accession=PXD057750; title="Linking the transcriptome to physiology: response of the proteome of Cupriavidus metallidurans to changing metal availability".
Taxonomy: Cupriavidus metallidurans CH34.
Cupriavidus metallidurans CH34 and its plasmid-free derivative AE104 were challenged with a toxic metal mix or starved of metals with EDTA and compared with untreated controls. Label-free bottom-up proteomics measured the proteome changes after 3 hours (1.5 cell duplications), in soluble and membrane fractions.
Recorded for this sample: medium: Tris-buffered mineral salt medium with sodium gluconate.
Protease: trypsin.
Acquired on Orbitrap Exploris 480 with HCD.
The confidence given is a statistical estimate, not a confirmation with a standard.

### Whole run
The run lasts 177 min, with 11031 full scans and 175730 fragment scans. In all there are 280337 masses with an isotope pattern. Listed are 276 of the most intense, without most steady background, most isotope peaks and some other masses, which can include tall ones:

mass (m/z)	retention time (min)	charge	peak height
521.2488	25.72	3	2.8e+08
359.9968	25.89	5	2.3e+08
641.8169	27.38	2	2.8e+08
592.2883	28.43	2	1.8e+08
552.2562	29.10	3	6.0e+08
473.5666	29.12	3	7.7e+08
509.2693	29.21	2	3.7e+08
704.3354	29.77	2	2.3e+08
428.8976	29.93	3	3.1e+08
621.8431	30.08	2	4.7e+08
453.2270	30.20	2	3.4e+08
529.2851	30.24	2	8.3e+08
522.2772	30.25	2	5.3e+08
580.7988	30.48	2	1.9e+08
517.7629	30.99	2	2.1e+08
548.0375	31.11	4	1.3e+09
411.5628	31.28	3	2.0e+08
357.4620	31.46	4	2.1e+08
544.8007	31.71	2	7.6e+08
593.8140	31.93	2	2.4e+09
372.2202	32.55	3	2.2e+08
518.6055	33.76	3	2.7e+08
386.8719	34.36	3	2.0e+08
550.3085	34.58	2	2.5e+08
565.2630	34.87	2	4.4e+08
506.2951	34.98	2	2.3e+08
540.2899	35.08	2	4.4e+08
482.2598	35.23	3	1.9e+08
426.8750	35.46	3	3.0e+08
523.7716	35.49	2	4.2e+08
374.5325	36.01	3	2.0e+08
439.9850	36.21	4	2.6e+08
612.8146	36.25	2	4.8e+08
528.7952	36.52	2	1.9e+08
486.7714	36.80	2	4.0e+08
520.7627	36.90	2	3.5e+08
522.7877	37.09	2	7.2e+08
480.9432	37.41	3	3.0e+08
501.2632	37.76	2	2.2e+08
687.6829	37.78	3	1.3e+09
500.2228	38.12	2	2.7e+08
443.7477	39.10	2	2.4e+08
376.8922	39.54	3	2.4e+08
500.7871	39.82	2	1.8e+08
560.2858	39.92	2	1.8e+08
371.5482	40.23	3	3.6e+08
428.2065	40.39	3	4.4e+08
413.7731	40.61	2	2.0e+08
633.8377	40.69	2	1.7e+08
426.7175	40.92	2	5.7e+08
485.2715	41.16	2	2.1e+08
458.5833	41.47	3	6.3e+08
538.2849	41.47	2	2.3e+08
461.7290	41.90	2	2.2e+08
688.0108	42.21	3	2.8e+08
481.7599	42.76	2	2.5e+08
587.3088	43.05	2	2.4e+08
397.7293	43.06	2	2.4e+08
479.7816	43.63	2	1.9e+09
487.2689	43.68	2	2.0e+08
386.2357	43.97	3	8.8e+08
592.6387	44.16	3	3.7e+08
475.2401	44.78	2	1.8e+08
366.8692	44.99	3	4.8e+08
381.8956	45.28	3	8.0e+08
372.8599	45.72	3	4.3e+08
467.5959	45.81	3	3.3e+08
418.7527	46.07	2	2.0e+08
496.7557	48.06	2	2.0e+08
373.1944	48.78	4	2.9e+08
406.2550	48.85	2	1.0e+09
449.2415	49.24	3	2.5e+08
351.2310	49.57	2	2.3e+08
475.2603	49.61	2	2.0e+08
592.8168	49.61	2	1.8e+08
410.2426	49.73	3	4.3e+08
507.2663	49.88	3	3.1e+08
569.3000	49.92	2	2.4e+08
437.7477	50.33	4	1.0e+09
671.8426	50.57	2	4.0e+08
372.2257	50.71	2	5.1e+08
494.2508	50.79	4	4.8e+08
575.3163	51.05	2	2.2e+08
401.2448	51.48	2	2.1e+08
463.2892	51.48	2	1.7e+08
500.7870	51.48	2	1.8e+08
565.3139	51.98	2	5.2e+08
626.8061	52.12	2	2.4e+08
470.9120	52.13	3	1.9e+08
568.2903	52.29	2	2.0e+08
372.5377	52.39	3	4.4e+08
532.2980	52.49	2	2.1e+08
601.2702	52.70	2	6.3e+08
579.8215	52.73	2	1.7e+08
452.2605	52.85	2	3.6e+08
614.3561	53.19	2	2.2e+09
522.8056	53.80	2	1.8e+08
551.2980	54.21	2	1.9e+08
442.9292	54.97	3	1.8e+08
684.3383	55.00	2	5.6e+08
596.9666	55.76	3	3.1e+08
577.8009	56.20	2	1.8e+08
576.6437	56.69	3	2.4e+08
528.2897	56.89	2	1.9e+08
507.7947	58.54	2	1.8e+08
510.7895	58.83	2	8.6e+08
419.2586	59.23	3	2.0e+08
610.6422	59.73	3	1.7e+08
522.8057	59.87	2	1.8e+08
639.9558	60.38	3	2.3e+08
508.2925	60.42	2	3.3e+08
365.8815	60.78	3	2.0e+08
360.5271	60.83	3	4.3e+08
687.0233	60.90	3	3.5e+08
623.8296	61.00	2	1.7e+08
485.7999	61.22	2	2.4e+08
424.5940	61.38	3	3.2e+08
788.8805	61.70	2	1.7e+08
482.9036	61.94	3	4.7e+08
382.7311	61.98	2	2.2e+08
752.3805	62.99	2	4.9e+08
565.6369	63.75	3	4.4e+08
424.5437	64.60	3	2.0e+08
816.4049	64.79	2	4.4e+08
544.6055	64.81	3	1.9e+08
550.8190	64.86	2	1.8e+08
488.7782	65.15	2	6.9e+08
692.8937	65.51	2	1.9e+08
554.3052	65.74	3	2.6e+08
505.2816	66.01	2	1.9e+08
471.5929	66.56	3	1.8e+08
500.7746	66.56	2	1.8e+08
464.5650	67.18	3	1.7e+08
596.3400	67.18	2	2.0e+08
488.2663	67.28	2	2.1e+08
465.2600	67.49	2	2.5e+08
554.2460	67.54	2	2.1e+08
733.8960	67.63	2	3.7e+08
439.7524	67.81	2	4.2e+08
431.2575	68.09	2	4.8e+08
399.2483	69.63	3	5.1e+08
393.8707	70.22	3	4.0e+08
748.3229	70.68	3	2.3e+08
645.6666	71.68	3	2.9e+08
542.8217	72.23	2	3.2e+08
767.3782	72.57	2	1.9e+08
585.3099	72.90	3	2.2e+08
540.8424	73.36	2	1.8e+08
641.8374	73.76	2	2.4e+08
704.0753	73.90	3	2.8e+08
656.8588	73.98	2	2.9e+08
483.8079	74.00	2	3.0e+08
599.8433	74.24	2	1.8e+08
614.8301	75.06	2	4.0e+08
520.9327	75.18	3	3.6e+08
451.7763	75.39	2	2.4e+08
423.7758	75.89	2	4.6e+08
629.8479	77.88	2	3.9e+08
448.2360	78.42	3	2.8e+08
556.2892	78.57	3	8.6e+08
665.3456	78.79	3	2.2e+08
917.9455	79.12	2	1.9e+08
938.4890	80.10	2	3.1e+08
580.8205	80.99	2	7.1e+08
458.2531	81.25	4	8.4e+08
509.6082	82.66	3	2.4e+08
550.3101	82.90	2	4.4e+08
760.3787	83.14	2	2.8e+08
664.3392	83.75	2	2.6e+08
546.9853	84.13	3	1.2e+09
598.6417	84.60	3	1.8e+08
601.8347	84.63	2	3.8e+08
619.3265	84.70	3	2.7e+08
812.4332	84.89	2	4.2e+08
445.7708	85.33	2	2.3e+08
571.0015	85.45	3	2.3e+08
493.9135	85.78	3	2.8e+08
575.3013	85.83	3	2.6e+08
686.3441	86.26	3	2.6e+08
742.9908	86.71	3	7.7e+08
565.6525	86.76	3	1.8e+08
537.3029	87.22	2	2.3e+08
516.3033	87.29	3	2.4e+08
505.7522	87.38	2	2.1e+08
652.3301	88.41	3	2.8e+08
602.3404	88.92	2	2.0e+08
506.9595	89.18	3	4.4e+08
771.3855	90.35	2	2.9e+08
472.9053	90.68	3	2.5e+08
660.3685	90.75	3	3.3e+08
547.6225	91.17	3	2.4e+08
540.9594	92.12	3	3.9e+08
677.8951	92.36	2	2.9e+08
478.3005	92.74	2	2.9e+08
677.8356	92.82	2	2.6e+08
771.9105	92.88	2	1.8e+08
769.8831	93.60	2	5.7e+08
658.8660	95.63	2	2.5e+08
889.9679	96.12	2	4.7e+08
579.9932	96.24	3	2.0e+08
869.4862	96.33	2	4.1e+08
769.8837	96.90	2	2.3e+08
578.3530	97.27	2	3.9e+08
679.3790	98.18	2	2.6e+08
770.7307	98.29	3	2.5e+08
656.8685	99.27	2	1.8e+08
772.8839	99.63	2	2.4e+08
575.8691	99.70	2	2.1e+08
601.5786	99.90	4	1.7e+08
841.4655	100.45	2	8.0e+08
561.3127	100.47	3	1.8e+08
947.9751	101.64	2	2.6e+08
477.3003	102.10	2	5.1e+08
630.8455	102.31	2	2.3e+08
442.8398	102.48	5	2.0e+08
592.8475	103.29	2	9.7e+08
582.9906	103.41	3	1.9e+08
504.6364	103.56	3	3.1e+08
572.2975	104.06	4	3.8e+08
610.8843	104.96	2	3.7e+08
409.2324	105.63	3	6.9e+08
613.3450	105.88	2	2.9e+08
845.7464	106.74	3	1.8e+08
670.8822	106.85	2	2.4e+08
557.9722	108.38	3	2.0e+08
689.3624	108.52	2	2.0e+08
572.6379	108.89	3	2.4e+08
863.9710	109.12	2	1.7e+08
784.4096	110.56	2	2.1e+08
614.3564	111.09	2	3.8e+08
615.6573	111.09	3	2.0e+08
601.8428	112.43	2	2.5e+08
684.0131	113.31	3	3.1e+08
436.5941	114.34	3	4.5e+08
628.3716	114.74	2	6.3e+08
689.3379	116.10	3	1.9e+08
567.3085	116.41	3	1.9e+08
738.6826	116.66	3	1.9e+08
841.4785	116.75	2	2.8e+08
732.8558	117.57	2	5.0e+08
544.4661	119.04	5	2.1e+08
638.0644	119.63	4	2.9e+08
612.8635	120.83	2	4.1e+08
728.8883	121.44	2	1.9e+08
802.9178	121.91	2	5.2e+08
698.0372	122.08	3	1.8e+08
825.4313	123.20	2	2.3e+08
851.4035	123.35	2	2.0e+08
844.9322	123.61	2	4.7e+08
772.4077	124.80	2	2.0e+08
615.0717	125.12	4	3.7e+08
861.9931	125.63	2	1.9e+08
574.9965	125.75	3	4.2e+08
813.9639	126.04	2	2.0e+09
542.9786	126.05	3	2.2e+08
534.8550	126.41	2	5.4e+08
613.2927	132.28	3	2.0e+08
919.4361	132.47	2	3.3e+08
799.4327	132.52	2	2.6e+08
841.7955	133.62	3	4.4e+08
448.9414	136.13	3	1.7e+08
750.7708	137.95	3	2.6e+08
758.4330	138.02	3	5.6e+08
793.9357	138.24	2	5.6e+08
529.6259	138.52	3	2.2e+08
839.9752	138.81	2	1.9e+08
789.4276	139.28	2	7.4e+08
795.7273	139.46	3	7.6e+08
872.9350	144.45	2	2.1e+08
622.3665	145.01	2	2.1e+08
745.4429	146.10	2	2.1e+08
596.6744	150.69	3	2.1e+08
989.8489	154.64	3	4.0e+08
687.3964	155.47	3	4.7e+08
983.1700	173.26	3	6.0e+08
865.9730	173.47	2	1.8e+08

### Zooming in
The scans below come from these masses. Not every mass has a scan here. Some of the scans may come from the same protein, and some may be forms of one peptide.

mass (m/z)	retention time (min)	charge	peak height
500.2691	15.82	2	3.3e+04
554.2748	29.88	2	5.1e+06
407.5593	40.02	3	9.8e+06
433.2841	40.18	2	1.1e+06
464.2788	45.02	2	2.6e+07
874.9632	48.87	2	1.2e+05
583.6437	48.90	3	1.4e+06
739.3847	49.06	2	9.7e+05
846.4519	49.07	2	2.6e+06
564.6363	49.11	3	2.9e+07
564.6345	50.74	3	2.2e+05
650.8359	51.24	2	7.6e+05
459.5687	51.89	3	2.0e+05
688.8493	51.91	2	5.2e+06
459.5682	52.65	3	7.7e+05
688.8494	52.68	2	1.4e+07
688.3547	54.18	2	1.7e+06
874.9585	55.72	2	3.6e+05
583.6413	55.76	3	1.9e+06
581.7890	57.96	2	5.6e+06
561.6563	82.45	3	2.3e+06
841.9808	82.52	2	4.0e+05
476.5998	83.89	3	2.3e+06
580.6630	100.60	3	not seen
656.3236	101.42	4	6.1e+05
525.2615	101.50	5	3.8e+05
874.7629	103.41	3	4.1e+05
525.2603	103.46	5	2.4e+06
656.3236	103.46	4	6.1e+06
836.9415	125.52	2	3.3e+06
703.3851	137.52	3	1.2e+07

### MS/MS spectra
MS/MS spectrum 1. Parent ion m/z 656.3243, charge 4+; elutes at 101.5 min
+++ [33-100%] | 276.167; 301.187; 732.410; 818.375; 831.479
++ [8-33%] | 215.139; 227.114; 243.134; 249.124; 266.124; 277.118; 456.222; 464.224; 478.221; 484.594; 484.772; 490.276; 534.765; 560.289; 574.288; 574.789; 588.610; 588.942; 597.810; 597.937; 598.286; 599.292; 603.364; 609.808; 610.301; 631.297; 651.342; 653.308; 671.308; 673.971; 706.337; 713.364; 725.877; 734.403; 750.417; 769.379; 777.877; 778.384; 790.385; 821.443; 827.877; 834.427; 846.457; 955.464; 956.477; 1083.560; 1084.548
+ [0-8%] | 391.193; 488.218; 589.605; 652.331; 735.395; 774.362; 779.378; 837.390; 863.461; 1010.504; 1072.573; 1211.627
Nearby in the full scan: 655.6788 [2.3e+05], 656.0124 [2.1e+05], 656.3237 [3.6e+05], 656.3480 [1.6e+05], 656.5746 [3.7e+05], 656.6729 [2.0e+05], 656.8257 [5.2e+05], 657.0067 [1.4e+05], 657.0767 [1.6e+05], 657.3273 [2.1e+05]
Peptide: SRPN[+0.9840]GGTFHIEDVQDHVELALMR, probability 95%
Protein: Ribonucleoside-diphosphate reductase (nrdA, Q1LIR6)
Identified fragments:
732.410,y6
818.375,b8
831.479,y7
478.221,b9++
827.877,b15++
790.385,a8
603.364,y5
249.124,int(TF)
277.118,b6-NH3++
484.772,y8++
456.222,b4
706.337,b13++
599.292,b11++
778.384,y13++ iso1
490.276,y4
1083.560,y9
671.308,b7
834.427,y14++
215.139,int(IE-CO)
777.877,y13++
673.971,b18+++
243.134,int(IE)
227.114,b2-NH3
769.379,y13-NH3++
534.765,b10++
597.810,y10-NH3++
713.364,y12++
597.937,b16+++
653.308,b7-H2O
1211.627,y10

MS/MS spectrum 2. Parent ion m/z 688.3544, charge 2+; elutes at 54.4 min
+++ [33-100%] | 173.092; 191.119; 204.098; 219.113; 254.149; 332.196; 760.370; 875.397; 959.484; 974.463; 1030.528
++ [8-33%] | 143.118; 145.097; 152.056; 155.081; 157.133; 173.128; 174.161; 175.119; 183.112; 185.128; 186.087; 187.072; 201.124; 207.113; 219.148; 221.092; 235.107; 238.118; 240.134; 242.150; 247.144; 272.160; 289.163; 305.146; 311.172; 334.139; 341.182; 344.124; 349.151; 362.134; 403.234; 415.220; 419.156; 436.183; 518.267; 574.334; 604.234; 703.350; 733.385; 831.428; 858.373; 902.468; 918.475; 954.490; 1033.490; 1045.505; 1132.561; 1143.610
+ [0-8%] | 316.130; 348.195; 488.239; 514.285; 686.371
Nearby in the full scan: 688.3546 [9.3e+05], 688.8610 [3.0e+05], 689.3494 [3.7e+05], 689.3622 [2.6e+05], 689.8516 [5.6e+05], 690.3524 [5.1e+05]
Peptide: AFLAVNGGQGAGSAR, probability 99%
Protein: Ribonucleoside-diphosphate reductase (nrdA, Q1LIR6)
Identified fragments:
219.113,b2
760.370,y9
332.196,b3
191.119,a2
175.119,y1
403.234,b4
703.350,y8
518.267,y6

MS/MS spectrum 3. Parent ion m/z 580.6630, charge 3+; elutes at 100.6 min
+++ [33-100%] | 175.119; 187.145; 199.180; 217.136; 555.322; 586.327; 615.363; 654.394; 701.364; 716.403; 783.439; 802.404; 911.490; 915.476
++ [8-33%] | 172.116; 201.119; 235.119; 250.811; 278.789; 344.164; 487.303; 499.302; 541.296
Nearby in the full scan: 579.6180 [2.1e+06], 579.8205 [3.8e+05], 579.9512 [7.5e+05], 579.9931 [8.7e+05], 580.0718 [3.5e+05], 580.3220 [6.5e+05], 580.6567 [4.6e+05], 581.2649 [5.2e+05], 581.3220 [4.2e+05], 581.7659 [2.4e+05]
Peptide: [+57.0215]-VREIVEQLTQNVVR, probability 65% or VRE[+57.0215]IVEQLTQNVVR, probability 5%
Protein: Ribonucleoside-diphosphate reductase (nrdA, Q1LIR6), if the peptide is right
Identified fragments (first sequence):
716.403,y6
654.394,b5
783.439,b6
175.119,y1
911.490,b7
555.322,b4
615.363,y5
487.303,y4

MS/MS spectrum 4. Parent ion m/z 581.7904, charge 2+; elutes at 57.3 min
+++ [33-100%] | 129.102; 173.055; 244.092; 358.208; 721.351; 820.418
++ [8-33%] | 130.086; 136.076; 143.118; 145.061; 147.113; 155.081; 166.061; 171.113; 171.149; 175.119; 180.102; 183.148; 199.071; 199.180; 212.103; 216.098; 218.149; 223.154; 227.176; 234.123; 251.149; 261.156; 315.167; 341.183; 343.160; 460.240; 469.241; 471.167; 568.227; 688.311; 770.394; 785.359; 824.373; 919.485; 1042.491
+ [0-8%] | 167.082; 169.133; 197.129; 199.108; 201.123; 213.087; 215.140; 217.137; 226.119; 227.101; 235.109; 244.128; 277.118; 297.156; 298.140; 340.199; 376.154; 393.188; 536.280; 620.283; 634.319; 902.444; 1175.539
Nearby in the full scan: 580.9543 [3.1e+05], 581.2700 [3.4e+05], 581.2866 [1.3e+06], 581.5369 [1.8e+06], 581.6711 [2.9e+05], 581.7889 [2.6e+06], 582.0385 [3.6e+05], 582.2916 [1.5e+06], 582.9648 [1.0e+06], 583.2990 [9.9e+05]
Peptide: N[+0.9840]GAVVSFEPNK, probability 98%
Protein: Ribonucleoside-diphosphate reductase (nrdA, Q1LIR6)
Identified fragments:
358.208,y3
244.092,b3
173.055,b2
129.102,y1-H2O
820.418,y7
721.351,y6
216.098,a3
315.167,a4
343.160,b4
147.113,y1
212.103,int(PN)
143.118,int(AV-CO)
171.113,int(AV)
469.241,y4-H2O
261.156,y2
341.183,y3-NH3
919.485,y8
130.086,y1-NH3
145.061,a2
227.101,int(EP)
340.199,y3-H2O
634.319,y5
277.118,int(FE)
244.128,y2-NH3
199.108,int(EP-CO)
235.109,int(SF)

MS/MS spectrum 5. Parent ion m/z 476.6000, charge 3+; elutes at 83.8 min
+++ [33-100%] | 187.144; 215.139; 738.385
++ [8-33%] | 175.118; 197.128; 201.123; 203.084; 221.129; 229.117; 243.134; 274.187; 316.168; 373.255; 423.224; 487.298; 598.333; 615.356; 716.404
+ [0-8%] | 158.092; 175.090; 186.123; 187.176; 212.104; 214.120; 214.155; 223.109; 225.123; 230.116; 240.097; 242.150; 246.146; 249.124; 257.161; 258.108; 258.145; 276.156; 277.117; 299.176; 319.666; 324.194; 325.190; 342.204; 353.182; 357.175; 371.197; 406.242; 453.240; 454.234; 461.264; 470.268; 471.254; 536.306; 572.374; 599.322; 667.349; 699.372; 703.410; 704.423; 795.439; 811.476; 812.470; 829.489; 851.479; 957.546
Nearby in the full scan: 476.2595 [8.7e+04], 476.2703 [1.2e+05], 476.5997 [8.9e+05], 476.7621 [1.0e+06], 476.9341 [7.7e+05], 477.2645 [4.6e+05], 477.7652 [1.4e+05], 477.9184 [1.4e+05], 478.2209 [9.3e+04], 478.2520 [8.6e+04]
Peptide: EIVEQLTQNVVR, probability 99%
Protein: Ribonucleoside-diphosphate reductase (nrdA, Q1LIR6)
Identified fragments:
215.139,a2
175.118,y1
615.356,y5
487.298,y4
716.404,y6
598.333,y5-NH3
274.187,y2
243.134,b2
373.255,y3
357.175,int(VEQ)
829.489,y7
470.268,y4-NH3
257.161,y2-NH3
324.194,b3-H2O
225.123,b2-H2O
342.204,b3
158.092,y1-NH3
957.546,y8
471.254,int(QLTQ)
406.242,y7-H2O++
811.476,y7-H2O
699.372,y6-NH3
Looks chimeric with: TLAMIFEK/2 at m/z 476.76, with y2 276.156, y3 423.224, y4 536.306, y5 667.349, y6 738.385

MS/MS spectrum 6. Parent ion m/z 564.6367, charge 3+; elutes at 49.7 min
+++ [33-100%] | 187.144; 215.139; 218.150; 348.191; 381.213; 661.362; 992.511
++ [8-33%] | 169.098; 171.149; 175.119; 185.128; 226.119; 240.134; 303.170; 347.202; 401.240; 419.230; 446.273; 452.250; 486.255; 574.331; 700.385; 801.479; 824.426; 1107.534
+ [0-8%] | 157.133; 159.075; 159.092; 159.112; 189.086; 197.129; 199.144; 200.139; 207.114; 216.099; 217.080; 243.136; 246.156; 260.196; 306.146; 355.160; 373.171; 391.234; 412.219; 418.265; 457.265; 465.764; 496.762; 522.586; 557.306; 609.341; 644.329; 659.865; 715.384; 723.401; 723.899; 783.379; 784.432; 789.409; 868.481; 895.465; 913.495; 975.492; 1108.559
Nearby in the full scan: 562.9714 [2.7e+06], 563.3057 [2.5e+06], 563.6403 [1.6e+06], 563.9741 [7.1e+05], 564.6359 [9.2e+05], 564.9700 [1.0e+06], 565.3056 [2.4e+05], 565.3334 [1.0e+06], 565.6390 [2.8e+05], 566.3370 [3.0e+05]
Peptide: TLIEKDPAYSQVTAR, probability 99%
Protein: Ribonucleoside-diphosphate reductase (nrdA, Q1LIR6)
Identified fragments:
187.144,a2
992.511,y9
661.362,y6
215.139,b2
446.273,y4
824.426,y7
347.202,y3
175.119,y1
574.331,y5
1107.534,y10
700.385,b6
486.255,int(IEKD)
169.098,int(PA)
216.099,int(SQ)
373.171,int(EKD)
496.762,y9++
246.156,y2
243.136,int(IE)
895.465,y8
557.306,y5-NH3
868.481,b8
412.219,int(KDPA)
975.492,y9-NH3
197.129,b2-H2O
355.160,int(EKD-H2O)
644.329,y6-NH3
457.265,b4

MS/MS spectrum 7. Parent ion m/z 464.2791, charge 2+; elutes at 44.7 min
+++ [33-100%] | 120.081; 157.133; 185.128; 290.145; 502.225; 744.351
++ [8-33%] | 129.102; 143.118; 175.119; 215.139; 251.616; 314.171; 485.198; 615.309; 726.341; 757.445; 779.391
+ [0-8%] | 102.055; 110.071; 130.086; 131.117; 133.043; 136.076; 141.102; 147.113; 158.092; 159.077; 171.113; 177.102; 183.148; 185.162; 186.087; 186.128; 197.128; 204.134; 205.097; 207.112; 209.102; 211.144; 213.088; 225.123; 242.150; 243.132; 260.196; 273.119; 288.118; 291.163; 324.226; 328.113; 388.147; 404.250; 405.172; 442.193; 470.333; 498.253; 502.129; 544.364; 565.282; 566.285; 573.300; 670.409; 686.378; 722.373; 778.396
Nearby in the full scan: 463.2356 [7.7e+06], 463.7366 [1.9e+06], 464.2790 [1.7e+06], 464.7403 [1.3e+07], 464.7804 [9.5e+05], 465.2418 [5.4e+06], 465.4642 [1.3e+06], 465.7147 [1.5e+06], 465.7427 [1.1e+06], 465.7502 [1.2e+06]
Peptide: AVSAEPILK, probability 60%
Protein: Ribonucleoside-diphosphate reductase (nrdA, Q1LIR6), if the peptide is right
Identified fragments:
143.118,a2
757.445,y7
129.102,y1-H2O
470.333,y4
171.113,b2
102.055,imm. E
147.113,y1
260.196,y2
670.409,y6
130.086,y1-NH3
Looks chimeric with: AIELPDDR/2 at m/z 464.74, with y1 175.119, b2 185.128, y2 290.145, b3 314.171, y3 405.172, y4 502.225, y5 615.309, y6 744.351

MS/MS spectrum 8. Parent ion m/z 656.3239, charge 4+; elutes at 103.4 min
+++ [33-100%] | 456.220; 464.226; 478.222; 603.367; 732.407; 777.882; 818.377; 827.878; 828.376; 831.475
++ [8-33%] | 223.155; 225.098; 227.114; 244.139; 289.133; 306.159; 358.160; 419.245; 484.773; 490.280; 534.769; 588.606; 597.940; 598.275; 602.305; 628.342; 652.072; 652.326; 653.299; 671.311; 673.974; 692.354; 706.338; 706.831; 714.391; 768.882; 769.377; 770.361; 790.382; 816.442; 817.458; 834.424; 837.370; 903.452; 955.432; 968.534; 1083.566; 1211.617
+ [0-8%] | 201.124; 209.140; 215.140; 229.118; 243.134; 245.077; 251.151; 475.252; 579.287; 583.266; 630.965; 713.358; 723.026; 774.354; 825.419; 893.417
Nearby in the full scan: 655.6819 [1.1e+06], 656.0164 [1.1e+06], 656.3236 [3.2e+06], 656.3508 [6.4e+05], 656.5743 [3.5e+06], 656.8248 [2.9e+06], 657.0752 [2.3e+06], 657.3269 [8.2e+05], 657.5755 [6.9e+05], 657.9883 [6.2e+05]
The same precursor as scan 1, but 2 min later. Recurring here: scan 1's y6, y7, y8++, y9, y10, y12++, y13++ and y14++.
Peptide: SRPN[+0.9840]GGTFHIEDVQDHVELALMR, probability 98%
Protein: Ribonucleoside-diphosphate reductase (nrdA, Q1LIR6)
Identified fragments:
732.407,y6
818.377,b8
478.222,b9++
831.475,y7
456.220,b4
828.376,b15++ iso1
827.878,b15++
603.367,y5
777.882,y13++
834.424,y14++
790.382,a8
227.114,b2-NH3
490.280,y4
955.432,b9
1083.566,y9
484.773,y8++
671.311,b7
968.534,y8
673.974,b18+++
244.139,b2
598.275,b16+++ iso1
769.377,y13-NH3++
770.361,b14++
706.338,b13++
597.940,b16+++
534.769,b10++
602.305,y15+++
768.882,y13-H2O++
358.160,int(IED)
652.072,precursor-NH3++++
419.245,y3
653.299,b7-H2O
714.391,y6-H2O
223.155,int(HI-CO)
652.326,precursor-NH3++++ iso1
1211.617,y10
306.159,y2
289.133,y2-NH3
713.358,y12++
229.118,int(VE)
251.151,int(HI)
243.134,int(IE)
630.965,b17+++
215.140,int(IE-CO)
245.077,int(ED)
723.026,y19+++
201.124,int(VE-CO)
825.419,y14-H2O++

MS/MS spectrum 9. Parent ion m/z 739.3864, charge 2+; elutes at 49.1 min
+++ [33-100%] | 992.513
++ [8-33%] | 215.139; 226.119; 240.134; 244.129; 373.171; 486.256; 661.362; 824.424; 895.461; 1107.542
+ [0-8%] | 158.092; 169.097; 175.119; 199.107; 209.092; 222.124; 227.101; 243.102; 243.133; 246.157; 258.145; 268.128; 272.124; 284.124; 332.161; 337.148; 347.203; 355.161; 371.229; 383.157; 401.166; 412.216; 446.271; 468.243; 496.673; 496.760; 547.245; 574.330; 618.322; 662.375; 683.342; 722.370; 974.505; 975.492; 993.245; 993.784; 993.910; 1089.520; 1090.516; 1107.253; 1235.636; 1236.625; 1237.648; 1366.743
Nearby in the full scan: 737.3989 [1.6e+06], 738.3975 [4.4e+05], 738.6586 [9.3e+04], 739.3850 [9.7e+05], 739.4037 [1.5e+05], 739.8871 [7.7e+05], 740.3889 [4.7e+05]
Relative to scan 6, this peptide measures about 214.13 Da lighter. Recurring here: that scan's y4, y5, y6, y7, y8, y9, y9++ and y10. Moved by the same mass: that scan's b4 to 243.133 (b2 here), b6 to 486.256 (b4 here).
Peptide: IEKDPAYSQVTAR, probability 99%
Protein: Ribonucleoside-diphosphate reductase (nrdA, Q1LIR6)
Identified fragments:
992.513,y9
1107.542,y10
486.256,b4
240.134,int(EK-H2O)
661.362,y6
824.424,y7
215.139,a2
244.129,int(KD)
373.171,int(EKD)
895.461,y8
243.133,b2
496.760,y9++
618.322,y11++
1235.636,y11
175.119,y1
355.161,int(EKD-H2O)
169.097,int(PA)
347.203,y3
468.243,b4-H2O
975.492,y9-NH3
258.145,int(EK)
284.124,int(DPA)
974.505,y9-H2O
574.330,y5
446.271,y4
332.161,int(PAY)
371.229,b3
1090.516,y10-NH3
158.092,y1-NH3
246.157,y2
412.216,int(KDPA)

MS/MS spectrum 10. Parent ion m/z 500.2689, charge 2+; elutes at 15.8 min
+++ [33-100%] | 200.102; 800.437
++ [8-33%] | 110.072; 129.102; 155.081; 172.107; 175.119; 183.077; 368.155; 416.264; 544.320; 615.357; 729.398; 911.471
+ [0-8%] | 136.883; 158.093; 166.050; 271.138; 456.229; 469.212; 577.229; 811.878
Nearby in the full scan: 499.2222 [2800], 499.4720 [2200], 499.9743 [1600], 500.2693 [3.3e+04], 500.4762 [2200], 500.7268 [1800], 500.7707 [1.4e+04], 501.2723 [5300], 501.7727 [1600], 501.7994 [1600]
Peptide: AQANAQAVAR, probability 99%
Protein: Ribonucleoside-diphosphate reductase (nrdA, Q1LIR6)
Identified fragments:
800.437,y8
200.102,b2
183.077,b2-NH3
729.398,y7
615.357,y6
544.320,y5
416.264,y4
175.119,y1
368.155,b4-NH3
911.471,y9-NH3
172.107,a2
271.138,b3
158.093,y1-NH3

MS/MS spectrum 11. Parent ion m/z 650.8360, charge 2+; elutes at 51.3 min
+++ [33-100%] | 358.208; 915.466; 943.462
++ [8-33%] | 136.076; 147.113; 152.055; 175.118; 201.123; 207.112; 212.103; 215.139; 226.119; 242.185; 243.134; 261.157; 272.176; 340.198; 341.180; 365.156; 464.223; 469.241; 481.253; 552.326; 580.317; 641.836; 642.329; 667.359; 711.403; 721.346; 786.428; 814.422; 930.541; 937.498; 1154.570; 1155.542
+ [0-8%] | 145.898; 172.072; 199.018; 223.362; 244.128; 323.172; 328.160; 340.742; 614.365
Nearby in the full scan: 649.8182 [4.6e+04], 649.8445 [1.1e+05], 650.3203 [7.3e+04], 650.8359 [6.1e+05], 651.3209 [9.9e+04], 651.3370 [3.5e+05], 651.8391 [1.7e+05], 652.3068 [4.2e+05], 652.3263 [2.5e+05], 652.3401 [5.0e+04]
Relative to scan 4, the neutral mass is about 138.09 Da heavier. The peaks in common include that scan's y1, y2, y3 and y6. Shifted by that mass: scan 4's b4 to 481.253 (b5 here).
Peptide: RN[-17.0265]GAVVSFEPNK, probability 70%
Protein: Ribonucleoside-diphosphate reductase (nrdA, Q1LIR6), if the peptide is right
Identified fragments:
943.462,b9
358.208,y3
915.466,a9
212.103,int(PN)
580.317,b6
147.113,y1
261.157,y2
341.180,y3-NH3
786.428,a8
481.253,b5
814.422,b8
464.223,b5-NH3
469.241,y4-H2O
1154.570,b11
365.156,b4-NH3
667.359,b7
552.326,a6
642.329,precursor-NH3++
641.836,precursor-H2O++
340.198,y3-H2O
721.346,y6
244.128,y2-NH3

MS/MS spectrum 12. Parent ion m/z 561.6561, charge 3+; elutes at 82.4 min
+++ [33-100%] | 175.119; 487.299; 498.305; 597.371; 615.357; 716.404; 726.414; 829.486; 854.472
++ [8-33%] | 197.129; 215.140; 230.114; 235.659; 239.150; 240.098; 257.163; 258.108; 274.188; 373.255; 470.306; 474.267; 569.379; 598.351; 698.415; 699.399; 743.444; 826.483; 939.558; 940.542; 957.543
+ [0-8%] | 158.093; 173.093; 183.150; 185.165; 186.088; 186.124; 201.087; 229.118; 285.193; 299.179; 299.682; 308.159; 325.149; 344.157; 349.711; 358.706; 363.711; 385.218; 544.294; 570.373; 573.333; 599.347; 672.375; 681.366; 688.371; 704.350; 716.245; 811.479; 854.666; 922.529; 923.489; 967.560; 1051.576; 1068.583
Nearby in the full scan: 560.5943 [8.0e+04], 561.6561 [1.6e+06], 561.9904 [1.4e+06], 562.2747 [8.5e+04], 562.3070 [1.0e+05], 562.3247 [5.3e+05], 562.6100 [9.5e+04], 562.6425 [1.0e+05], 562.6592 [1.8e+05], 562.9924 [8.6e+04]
Compared with scan 5, the neutral mass is about 255.17 Da heavier. Recurring here: scan 5's y1, y2, y3, y4, y5, y6, y7 and y8. Shifted by that mass: scan 5's b2 to 498.305 (b4 here), b3 to 597.371 (b5 here).
Peptide: VREIVEQLTQNVVR, probability 99%
Protein: Ribonucleoside-diphosphate reductase (nrdA, Q1LIR6)
Identified fragments:
716.404,y6
726.414,b6
854.472,b7
615.357,y5
597.371,b5
175.119,y1
487.299,y4
498.305,b4
829.486,y7
698.415,a6
569.379,a5
274.188,y2
373.255,y3
939.558,a8
240.098,int(EQ-H2O)
470.306,a4
197.129,int(LT-H2O)
230.114,int(TQ)
957.543,y8
215.140,int(LT)
239.150,b2-NH3
258.108,int(EQ)
257.163,y2-NH3
967.560,b8
1051.576,b9-NH3
385.218,b3
358.706,y6++
363.711,b6++
811.479,y7-H2O
158.093,y1-NH3
344.157,int(TQN)
229.118,int(VE)

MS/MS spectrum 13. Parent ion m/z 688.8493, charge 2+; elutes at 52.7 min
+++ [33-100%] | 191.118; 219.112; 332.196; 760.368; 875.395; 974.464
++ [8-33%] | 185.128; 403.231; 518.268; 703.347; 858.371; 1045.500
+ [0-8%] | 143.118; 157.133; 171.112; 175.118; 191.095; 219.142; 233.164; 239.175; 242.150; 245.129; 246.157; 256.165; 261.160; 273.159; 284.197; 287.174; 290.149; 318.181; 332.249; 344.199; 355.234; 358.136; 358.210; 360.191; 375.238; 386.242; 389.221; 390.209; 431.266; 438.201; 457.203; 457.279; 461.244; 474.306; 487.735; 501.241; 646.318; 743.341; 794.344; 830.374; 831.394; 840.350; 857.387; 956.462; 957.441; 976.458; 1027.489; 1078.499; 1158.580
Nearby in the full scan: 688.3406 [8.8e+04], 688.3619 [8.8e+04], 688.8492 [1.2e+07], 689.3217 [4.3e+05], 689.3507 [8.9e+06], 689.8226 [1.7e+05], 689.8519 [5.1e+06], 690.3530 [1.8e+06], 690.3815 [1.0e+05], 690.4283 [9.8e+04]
Against scan 2, the neutral mass is about 0.99 Da heavier. Recurring here: scan 2's b2, b3, b4, y1, y6, y8 and y9.
Peptide: AFLAVN[+0.9840]GGQGAGSAR, probability 99%
Protein: Ribonucleoside-diphosphate reductase (nrdA, Q1LIR6)
Identified fragments:
875.395,y10
219.112,b2
332.196,b3
974.464,y11
760.368,y9
191.118,a2
1045.500,y12
403.231,b4
518.268,y6
703.347,y8
185.128,int(LA)
858.371,y10-NH3
487.735,y11++
143.118,int(AV-CO)
175.118,y1
1158.580,y13
390.209,y4
857.387,y10-H2O
375.238,a4
261.160,int(FL)
171.112,int(AV)
157.133,int(LA-CO)
284.197,int(LAV)
957.441,y11-NH3
461.244,y5
438.201,y10++
1027.489,b12-NH3
233.164,int(FL-CO)
246.157,y2
501.241,y6-NH3
743.341,y9-NH3
358.136,int(N[+0.9840]GGQ)
431.266,int(FLAV)

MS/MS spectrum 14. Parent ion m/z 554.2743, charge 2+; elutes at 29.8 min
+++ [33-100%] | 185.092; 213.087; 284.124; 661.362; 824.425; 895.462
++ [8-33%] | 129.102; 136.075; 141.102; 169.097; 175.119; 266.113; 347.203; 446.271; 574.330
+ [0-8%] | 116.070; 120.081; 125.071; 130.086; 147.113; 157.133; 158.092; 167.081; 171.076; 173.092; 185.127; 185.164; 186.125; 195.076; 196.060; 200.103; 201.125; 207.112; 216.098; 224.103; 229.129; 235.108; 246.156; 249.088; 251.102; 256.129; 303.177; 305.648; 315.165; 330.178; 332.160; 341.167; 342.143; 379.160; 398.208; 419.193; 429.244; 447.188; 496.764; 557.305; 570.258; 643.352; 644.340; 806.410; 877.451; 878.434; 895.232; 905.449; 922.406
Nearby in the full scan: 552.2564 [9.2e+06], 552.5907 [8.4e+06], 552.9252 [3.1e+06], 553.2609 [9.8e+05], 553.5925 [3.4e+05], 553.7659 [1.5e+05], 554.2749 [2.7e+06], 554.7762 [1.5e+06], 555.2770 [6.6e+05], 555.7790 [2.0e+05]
Against scan 9, this peptide measures about 370.22 Da lighter. The peaks in common include scan 9's y2, y3, y4, y5, y6, y7, y8 and y9++.
Peptide: DPAYSQVTAR, probability 99%
Protein: Ribonucleoside-diphosphate reductase (nrdA, Q1LIR6)
Identified fragments:
661.362,y6
824.425,y7
284.124,b3
213.087,b2
895.462,y8
185.092,a2
175.119,y1
136.075,imm. Y
574.330,y5
266.113,b3-H2O
169.097,int(PA)
446.271,y4
141.102,int(PA-CO)
347.203,y3
207.112,int(AY-CO)
216.098,int(SQ)
246.156,y2
330.178,y3-NH3
806.410,y7-H2O
195.076,b2-H2O
419.193,a4
496.764,y9++
447.188,b4
644.340,y6-NH3
557.305,y5-NH3
643.352,y6-H2O
379.160,int(YSQ)
315.165,int(SQV)
173.092,int(TA)
877.451,y8-H2O
158.092,y1-NH3
256.129,a3
229.129,y2-NH3
235.108,int(AY)
332.160,int(PAY)
878.434,y8-NH3
429.244,y4-NH3
251.102,int(YS)

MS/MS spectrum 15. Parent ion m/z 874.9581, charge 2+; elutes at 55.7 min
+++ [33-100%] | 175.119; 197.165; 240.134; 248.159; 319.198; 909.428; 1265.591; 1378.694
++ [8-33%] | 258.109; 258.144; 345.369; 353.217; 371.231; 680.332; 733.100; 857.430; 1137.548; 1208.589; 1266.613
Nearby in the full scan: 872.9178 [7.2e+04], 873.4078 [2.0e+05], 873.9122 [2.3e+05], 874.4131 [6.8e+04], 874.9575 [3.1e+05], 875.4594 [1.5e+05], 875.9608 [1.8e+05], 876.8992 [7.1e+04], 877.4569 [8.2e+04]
Peptide: KEILGAEVTQTEMATK, probability 90% or EKILGAEVTQTEMATK, probability 5%
Protein: Ribonucleoside-diphosphate reductase (nrdA, Q1LIR6)
Identified fragments (first sequence):
1265.591,y12
1378.694,y13
240.134,b2-H2O
248.159,y2
909.428,y8
319.198,y3
680.332,y6
371.231,b3
1137.548,y10
1208.589,y11
258.144,b2
353.217,b3-H2O
258.109,int(GAE)

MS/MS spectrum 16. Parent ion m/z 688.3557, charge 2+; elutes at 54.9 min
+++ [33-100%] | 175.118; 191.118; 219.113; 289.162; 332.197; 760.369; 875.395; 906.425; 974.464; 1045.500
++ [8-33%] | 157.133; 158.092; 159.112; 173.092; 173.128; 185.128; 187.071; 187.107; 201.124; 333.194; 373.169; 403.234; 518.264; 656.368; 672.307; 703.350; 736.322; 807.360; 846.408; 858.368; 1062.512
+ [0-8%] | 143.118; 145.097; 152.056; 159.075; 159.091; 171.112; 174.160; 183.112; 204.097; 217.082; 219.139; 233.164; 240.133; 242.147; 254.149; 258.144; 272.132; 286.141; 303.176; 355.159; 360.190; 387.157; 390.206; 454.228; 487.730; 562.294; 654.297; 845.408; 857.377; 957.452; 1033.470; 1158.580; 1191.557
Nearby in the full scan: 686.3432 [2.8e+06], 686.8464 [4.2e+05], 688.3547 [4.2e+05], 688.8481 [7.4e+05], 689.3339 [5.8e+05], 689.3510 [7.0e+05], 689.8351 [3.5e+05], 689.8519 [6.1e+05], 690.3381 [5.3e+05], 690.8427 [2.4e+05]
Same precursor as scan 2 and at about the same time. Recurring here: that scan's b2, b3, b4, y1, y6, y8 and y9.
Peptide: AFLAVNGGQGAGSAR, probability 99%
Protein: Ribonucleoside-diphosphate reductase (nrdA, Q1LIR6)
Identified fragments:
219.113,b2
332.197,b3
760.369,y9
191.118,a2
175.118,y1
403.234,b4
703.350,y8
518.264,y6
333.194,y3
158.092,y1-NH3
390.206,y4
857.377,y10-NH3

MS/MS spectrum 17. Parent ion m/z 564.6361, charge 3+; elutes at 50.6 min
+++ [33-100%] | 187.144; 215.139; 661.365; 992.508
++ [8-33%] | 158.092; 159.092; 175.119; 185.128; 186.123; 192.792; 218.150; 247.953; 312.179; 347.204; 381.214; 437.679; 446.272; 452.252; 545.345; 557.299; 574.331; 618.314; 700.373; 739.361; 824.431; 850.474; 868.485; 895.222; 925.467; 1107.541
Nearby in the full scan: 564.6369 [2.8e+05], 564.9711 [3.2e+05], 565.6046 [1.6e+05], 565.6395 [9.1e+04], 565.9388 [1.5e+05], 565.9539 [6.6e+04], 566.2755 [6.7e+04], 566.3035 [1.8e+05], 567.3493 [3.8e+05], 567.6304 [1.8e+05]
The same precursor as scan 6. The peaks in common include scan 6's y1, y3, y4, y5, y6, y7, y9 and y10.
Peptide: TLIEKDPAYSQVTAR, probability 99%
Protein: Ribonucleoside-diphosphate reductase (nrdA, Q1LIR6)
Identified fragments:
187.144,a2
992.508,y9
661.365,y6
215.139,b2
175.119,y1
347.204,y3
446.272,y4
574.331,y5
824.431,y7
1107.541,y10
158.092,y1-NH3
868.485,b8
618.314,y11++
850.474,b8-H2O
557.299,y5-NH3

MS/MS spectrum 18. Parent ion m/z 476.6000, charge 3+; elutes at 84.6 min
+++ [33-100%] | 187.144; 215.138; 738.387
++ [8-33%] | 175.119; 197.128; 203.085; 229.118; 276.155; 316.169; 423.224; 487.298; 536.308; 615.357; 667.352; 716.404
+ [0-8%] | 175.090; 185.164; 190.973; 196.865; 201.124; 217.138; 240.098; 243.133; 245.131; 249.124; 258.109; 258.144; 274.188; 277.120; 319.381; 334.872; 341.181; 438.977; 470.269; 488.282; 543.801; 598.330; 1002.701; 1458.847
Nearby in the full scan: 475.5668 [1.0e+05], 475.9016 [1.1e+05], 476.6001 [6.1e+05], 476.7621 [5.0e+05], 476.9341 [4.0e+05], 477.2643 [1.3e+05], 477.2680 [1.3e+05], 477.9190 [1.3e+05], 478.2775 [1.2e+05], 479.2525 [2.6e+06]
Same precursor as scan 5. Shared peaks include that scan's b2, y1, y2, y4, y5 and y6.
Peptide: EIVEQLTQNVVR, probability 99%
Protein: Ribonucleoside-diphosphate reductase (nrdA, Q1LIR6)
Identified fragments:
215.138,a2
487.298,y4
615.357,y5
175.119,y1
716.404,y6
274.188,y2
243.133,b2
598.330,y5-NH3
470.269,y4-NH3
543.801,y9++
Looks chimeric with: TLAMIFEK/2 at m/z 476.76, with y2 276.155, y3 423.224, y4 536.308, y5 667.352, y6 738.387

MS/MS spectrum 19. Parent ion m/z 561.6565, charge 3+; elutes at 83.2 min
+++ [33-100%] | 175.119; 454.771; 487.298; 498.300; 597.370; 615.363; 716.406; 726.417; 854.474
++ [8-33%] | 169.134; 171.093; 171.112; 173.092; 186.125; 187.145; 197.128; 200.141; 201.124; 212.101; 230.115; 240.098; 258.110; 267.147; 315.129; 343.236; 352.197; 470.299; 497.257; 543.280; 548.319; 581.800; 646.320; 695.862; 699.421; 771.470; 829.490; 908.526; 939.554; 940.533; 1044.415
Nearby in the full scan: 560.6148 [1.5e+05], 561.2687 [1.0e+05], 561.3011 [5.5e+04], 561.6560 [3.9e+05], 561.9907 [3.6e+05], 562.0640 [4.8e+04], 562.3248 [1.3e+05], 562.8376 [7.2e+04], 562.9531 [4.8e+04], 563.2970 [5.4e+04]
The same precursor as scan 12. The peaks in common include scan 12's b5, b6, b7, y1, y4, y5, y6 and y7.
Peptide: VREIVEQLTQNVVR, probability 99%
Protein: Ribonucleoside-diphosphate reductase (nrdA, Q1LIR6)
Identified fragments:
716.406,y6
175.119,y1
854.474,b7
726.417,b6
597.370,b5
615.363,y5
487.298,y4
498.300,b4
240.098,int(EQ-H2O)
940.533,y8-NH3
230.115,int(TQ)
829.490,y7
258.110,int(EQ)

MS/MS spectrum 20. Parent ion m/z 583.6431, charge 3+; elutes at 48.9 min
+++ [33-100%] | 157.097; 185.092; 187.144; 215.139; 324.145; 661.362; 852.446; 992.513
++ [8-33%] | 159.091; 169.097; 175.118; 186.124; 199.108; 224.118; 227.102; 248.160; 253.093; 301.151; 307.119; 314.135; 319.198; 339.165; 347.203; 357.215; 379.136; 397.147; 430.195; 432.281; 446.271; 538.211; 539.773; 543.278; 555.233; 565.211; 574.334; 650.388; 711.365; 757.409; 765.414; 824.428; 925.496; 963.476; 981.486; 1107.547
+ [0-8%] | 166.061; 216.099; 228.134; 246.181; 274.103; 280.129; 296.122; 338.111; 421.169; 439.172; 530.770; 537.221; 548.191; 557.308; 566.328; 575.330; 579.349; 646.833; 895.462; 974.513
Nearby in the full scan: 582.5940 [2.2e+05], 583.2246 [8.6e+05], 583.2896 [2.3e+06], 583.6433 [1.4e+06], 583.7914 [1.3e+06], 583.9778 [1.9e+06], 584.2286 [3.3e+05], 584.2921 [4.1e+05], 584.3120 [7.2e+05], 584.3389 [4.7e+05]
Relative to scan 6, the neutral mass is about 57.02 Da heavier. Shared peaks include that scan's y3, y4, y5, y6, y7, y8, y9 and y10. Moved by the same mass: scan 6's b6 to 757.409, b8 to 925.496.
Peptide: TLIEK[+57.0215]DPAYSQVTAR, probability 90%
Protein: Ribonucleoside-diphosphate reductase (nrdA, Q1LIR6)
Identified fragments:
187.144,a2
661.362,y6
992.513,y9
215.139,b2
824.428,y7
446.271,y4
347.203,y3
757.409,b6
175.118,y1
574.334,y5
543.278,int(IEK[+57.0215]D)
925.496,b8
1107.547,y10
430.195,int(EK[+57.0215]D)
557.308,y5-NH3
895.462,y8
974.513,y9-H2O
646.833,y11++

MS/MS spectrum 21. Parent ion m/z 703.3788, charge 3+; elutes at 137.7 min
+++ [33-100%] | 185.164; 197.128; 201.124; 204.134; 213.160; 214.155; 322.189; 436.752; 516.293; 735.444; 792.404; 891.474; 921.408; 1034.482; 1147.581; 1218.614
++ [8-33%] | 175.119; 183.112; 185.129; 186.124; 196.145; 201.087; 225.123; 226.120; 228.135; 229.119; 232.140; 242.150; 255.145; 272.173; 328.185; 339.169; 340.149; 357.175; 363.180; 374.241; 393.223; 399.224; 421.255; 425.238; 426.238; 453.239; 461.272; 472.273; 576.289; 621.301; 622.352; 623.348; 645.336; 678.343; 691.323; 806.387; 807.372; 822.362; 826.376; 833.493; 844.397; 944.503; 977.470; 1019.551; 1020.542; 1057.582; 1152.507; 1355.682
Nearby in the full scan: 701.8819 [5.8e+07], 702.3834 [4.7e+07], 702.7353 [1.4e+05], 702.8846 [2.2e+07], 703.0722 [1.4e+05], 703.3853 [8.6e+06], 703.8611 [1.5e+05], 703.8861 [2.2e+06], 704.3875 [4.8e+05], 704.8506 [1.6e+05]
Peptide: QLDLVALHALIDNAC[+57.0215]SGLGK, probability 99%
Protein: Ribonucleoside-diphosphate reductase (nrdA, Q1LIR6)
Identified fragments:
214.155,a2
436.752,b8-H2O++
921.408,y9
1147.581,y11
185.164,int(LV-CO)
1218.614,y12
204.134,y2
1034.482,y10
322.189,int(ALH)
201.124,int(LD-CO)
213.160,int(LV)
735.444,b7-H2O
622.352,b6-H2O
472.273,b9-H2O++
621.301,y6
461.272,y5
806.387,y8
229.119,int(LD)
623.348,b6-NH3
225.123,b2-NH3
242.150,b2
678.343,y13++
1355.682,y13
339.169,b3-H2O
453.239,b4-NH3
374.241,y4
399.224,int(DLVA)
393.223,int(ALHA)
340.149,b3-NH3
186.124,y2-H2O
185.129,int(AL)
228.135,int(GLG)
357.175,b3
421.255,int(VALH)
328.185,int(DLV)

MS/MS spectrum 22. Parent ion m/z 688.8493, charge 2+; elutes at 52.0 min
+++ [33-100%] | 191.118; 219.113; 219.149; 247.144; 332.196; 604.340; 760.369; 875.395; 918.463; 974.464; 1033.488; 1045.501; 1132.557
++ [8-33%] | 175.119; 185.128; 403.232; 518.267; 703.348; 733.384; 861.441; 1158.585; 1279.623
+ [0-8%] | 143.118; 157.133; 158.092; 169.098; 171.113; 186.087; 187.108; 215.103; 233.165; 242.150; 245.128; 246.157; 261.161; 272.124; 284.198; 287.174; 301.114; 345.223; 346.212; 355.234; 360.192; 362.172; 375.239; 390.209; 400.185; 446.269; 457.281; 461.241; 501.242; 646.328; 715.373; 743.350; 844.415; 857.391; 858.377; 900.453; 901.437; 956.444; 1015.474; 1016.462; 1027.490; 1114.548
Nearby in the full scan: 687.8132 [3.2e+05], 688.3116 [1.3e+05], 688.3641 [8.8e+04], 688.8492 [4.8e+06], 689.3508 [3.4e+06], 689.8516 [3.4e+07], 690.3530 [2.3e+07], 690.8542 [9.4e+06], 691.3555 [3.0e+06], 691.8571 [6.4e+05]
Same precursor as scan 13. Recurring here: that scan's y5, y6, y8, y9, y10, y11, y12 and y13.
Peptide: AFLAVN[+0.9840]GGQGAGSAR, probability 99%
Protein: Ribonucleoside-diphosphate reductase (nrdA, Q1LIR6)
Identified fragments:
875.395,y10
219.113,b2
760.369,y9
332.196,b3
974.464,y11
1045.501,y12
191.118,a2
175.119,y1
518.267,y6
403.232,b4
185.128,int(LA)
1158.585,y13
703.348,y8
143.118,int(AV-CO)
390.209,y4
215.103,int(VN[+0.9840])
646.328,y7
858.377,y10-NH3
461.241,y5
157.133,int(LA-CO)
171.113,int(AV)
857.391,y10-H2O
261.161,int(FL)
272.124,int(VN[+0.9840]G)
186.087,int(GQ)
375.239,a4
187.108,int(VN[+0.9840]-CO)
233.165,int(FL-CO)
158.092,y1-NH3
246.157,y2
501.242,y6-NH3
956.444,y11-H2O
1027.490,b12-NH3
284.198,int(LAV)

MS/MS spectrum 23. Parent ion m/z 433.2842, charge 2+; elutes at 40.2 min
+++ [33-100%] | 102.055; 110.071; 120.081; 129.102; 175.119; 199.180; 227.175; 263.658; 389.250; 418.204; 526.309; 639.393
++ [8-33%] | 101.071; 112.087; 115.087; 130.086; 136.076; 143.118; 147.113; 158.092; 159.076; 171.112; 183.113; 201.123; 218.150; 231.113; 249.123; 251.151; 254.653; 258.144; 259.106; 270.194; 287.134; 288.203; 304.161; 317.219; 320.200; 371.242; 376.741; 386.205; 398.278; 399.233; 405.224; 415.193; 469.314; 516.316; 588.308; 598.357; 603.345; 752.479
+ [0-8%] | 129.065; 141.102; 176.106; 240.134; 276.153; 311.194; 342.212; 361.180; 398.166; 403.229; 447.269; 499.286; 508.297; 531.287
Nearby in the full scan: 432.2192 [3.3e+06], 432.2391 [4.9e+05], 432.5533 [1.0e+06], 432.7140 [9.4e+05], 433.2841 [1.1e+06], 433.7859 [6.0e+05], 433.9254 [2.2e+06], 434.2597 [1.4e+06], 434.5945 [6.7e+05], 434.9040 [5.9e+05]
Peptide: ILLHTIR, probability 99%
Protein: Ribonucleoside-diphosphate reductase (nrdA, Q1LIR6)
Identified fragments:
639.393,y5
175.119,y1
199.180,a2
526.309,y4
263.658,y4++
110.071,imm. H
227.175,b2
389.250,y3
752.479,y6
320.200,y5++
254.653,y4-H2O++
158.092,y1-NH3
288.203,y2
251.151,int(LH)
376.741,y6++
371.242,y3-H2O
112.087,imm. R-NH3
270.194,y2-H2O
508.297,y4-H2O
311.194,y5-H2O++

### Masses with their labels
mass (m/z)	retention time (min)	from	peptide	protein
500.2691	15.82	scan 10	AQANAQAVAR	nrdA
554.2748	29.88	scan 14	DPAYSQVTAR	nrdA
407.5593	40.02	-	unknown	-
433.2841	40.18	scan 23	ILLHTIR	nrdA
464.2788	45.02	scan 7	AVSAEPILK (uncertain)	nrdA, if the peptide is right
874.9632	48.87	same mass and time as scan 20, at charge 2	TLIEK[+57.0215]DPAYSQVTAR	nrdA
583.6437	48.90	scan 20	TLIEK[+57.0215]DPAYSQVTAR	nrdA
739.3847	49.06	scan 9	IEKDPAYSQVTAR	nrdA
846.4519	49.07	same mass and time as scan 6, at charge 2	TLIEKDPAYSQVTAR	nrdA
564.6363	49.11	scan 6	TLIEKDPAYSQVTAR	nrdA
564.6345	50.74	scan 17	TLIEKDPAYSQVTAR	nrdA
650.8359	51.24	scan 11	RN[-17.0265]GAVVSFEPNK (uncertain)	nrdA, if the peptide is right
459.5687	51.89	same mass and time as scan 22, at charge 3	AFLAVN[+0.9840]GGQGAGSAR	nrdA
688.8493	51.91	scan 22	AFLAVN[+0.9840]GGQGAGSAR	nrdA
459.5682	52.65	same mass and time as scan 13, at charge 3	AFLAVN[+0.9840]GGQGAGSAR	nrdA
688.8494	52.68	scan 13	AFLAVN[+0.9840]GGQGAGSAR	nrdA
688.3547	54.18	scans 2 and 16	AFLAVNGGQGAGSAR	nrdA
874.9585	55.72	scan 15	KEILGAEVTQTEMATK	nrdA
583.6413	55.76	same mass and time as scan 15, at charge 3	KEILGAEVTQTEMATK	nrdA
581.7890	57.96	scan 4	N[+0.9840]GAVVSFEPNK	nrdA
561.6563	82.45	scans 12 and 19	VREIVEQLTQNVVR	nrdA
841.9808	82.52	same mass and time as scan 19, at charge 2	VREIVEQLTQNVVR	nrdA
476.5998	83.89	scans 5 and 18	EIVEQLTQNVVR	nrdA
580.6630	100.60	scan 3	[+57.0215]-VREIVEQLTQNVVR (uncertain)	nrdA, if the peptide is right
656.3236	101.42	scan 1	SRPN[+0.9840]GGTFHIEDVQDHVELALMR	nrdA
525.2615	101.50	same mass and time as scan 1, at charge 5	SRPN[+0.9840]GGTFHIEDVQDHVELALMR	nrdA
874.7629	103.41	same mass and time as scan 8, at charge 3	SRPN[+0.9840]GGTFHIEDVQDHVELALMR	nrdA
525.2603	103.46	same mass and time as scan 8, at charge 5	SRPN[+0.9840]GGTFHIEDVQDHVELALMR	nrdA
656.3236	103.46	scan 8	SRPN[+0.9840]GGTFHIEDVQDHVELALMR	nrdA
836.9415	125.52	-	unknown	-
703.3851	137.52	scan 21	QLDLVALHALIDNAC[+57.0215]SGLGK	nrdA

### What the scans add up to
- Scans 1, 2, 4, 5, 6, 8, 9, 10, 12, 13, 14, 15, 16, 17, 18, 19, 20, 21, 22 and 23: 12 peptides of Ribonucleoside-diphosphate reductase (nrdA, Q1LIR6). These scans cover residues 44-54, 62-90, 95-117, 139-148, 166-185 and 219-256 of its 979 residues. Scans 3, 7 and 11 may belong here too.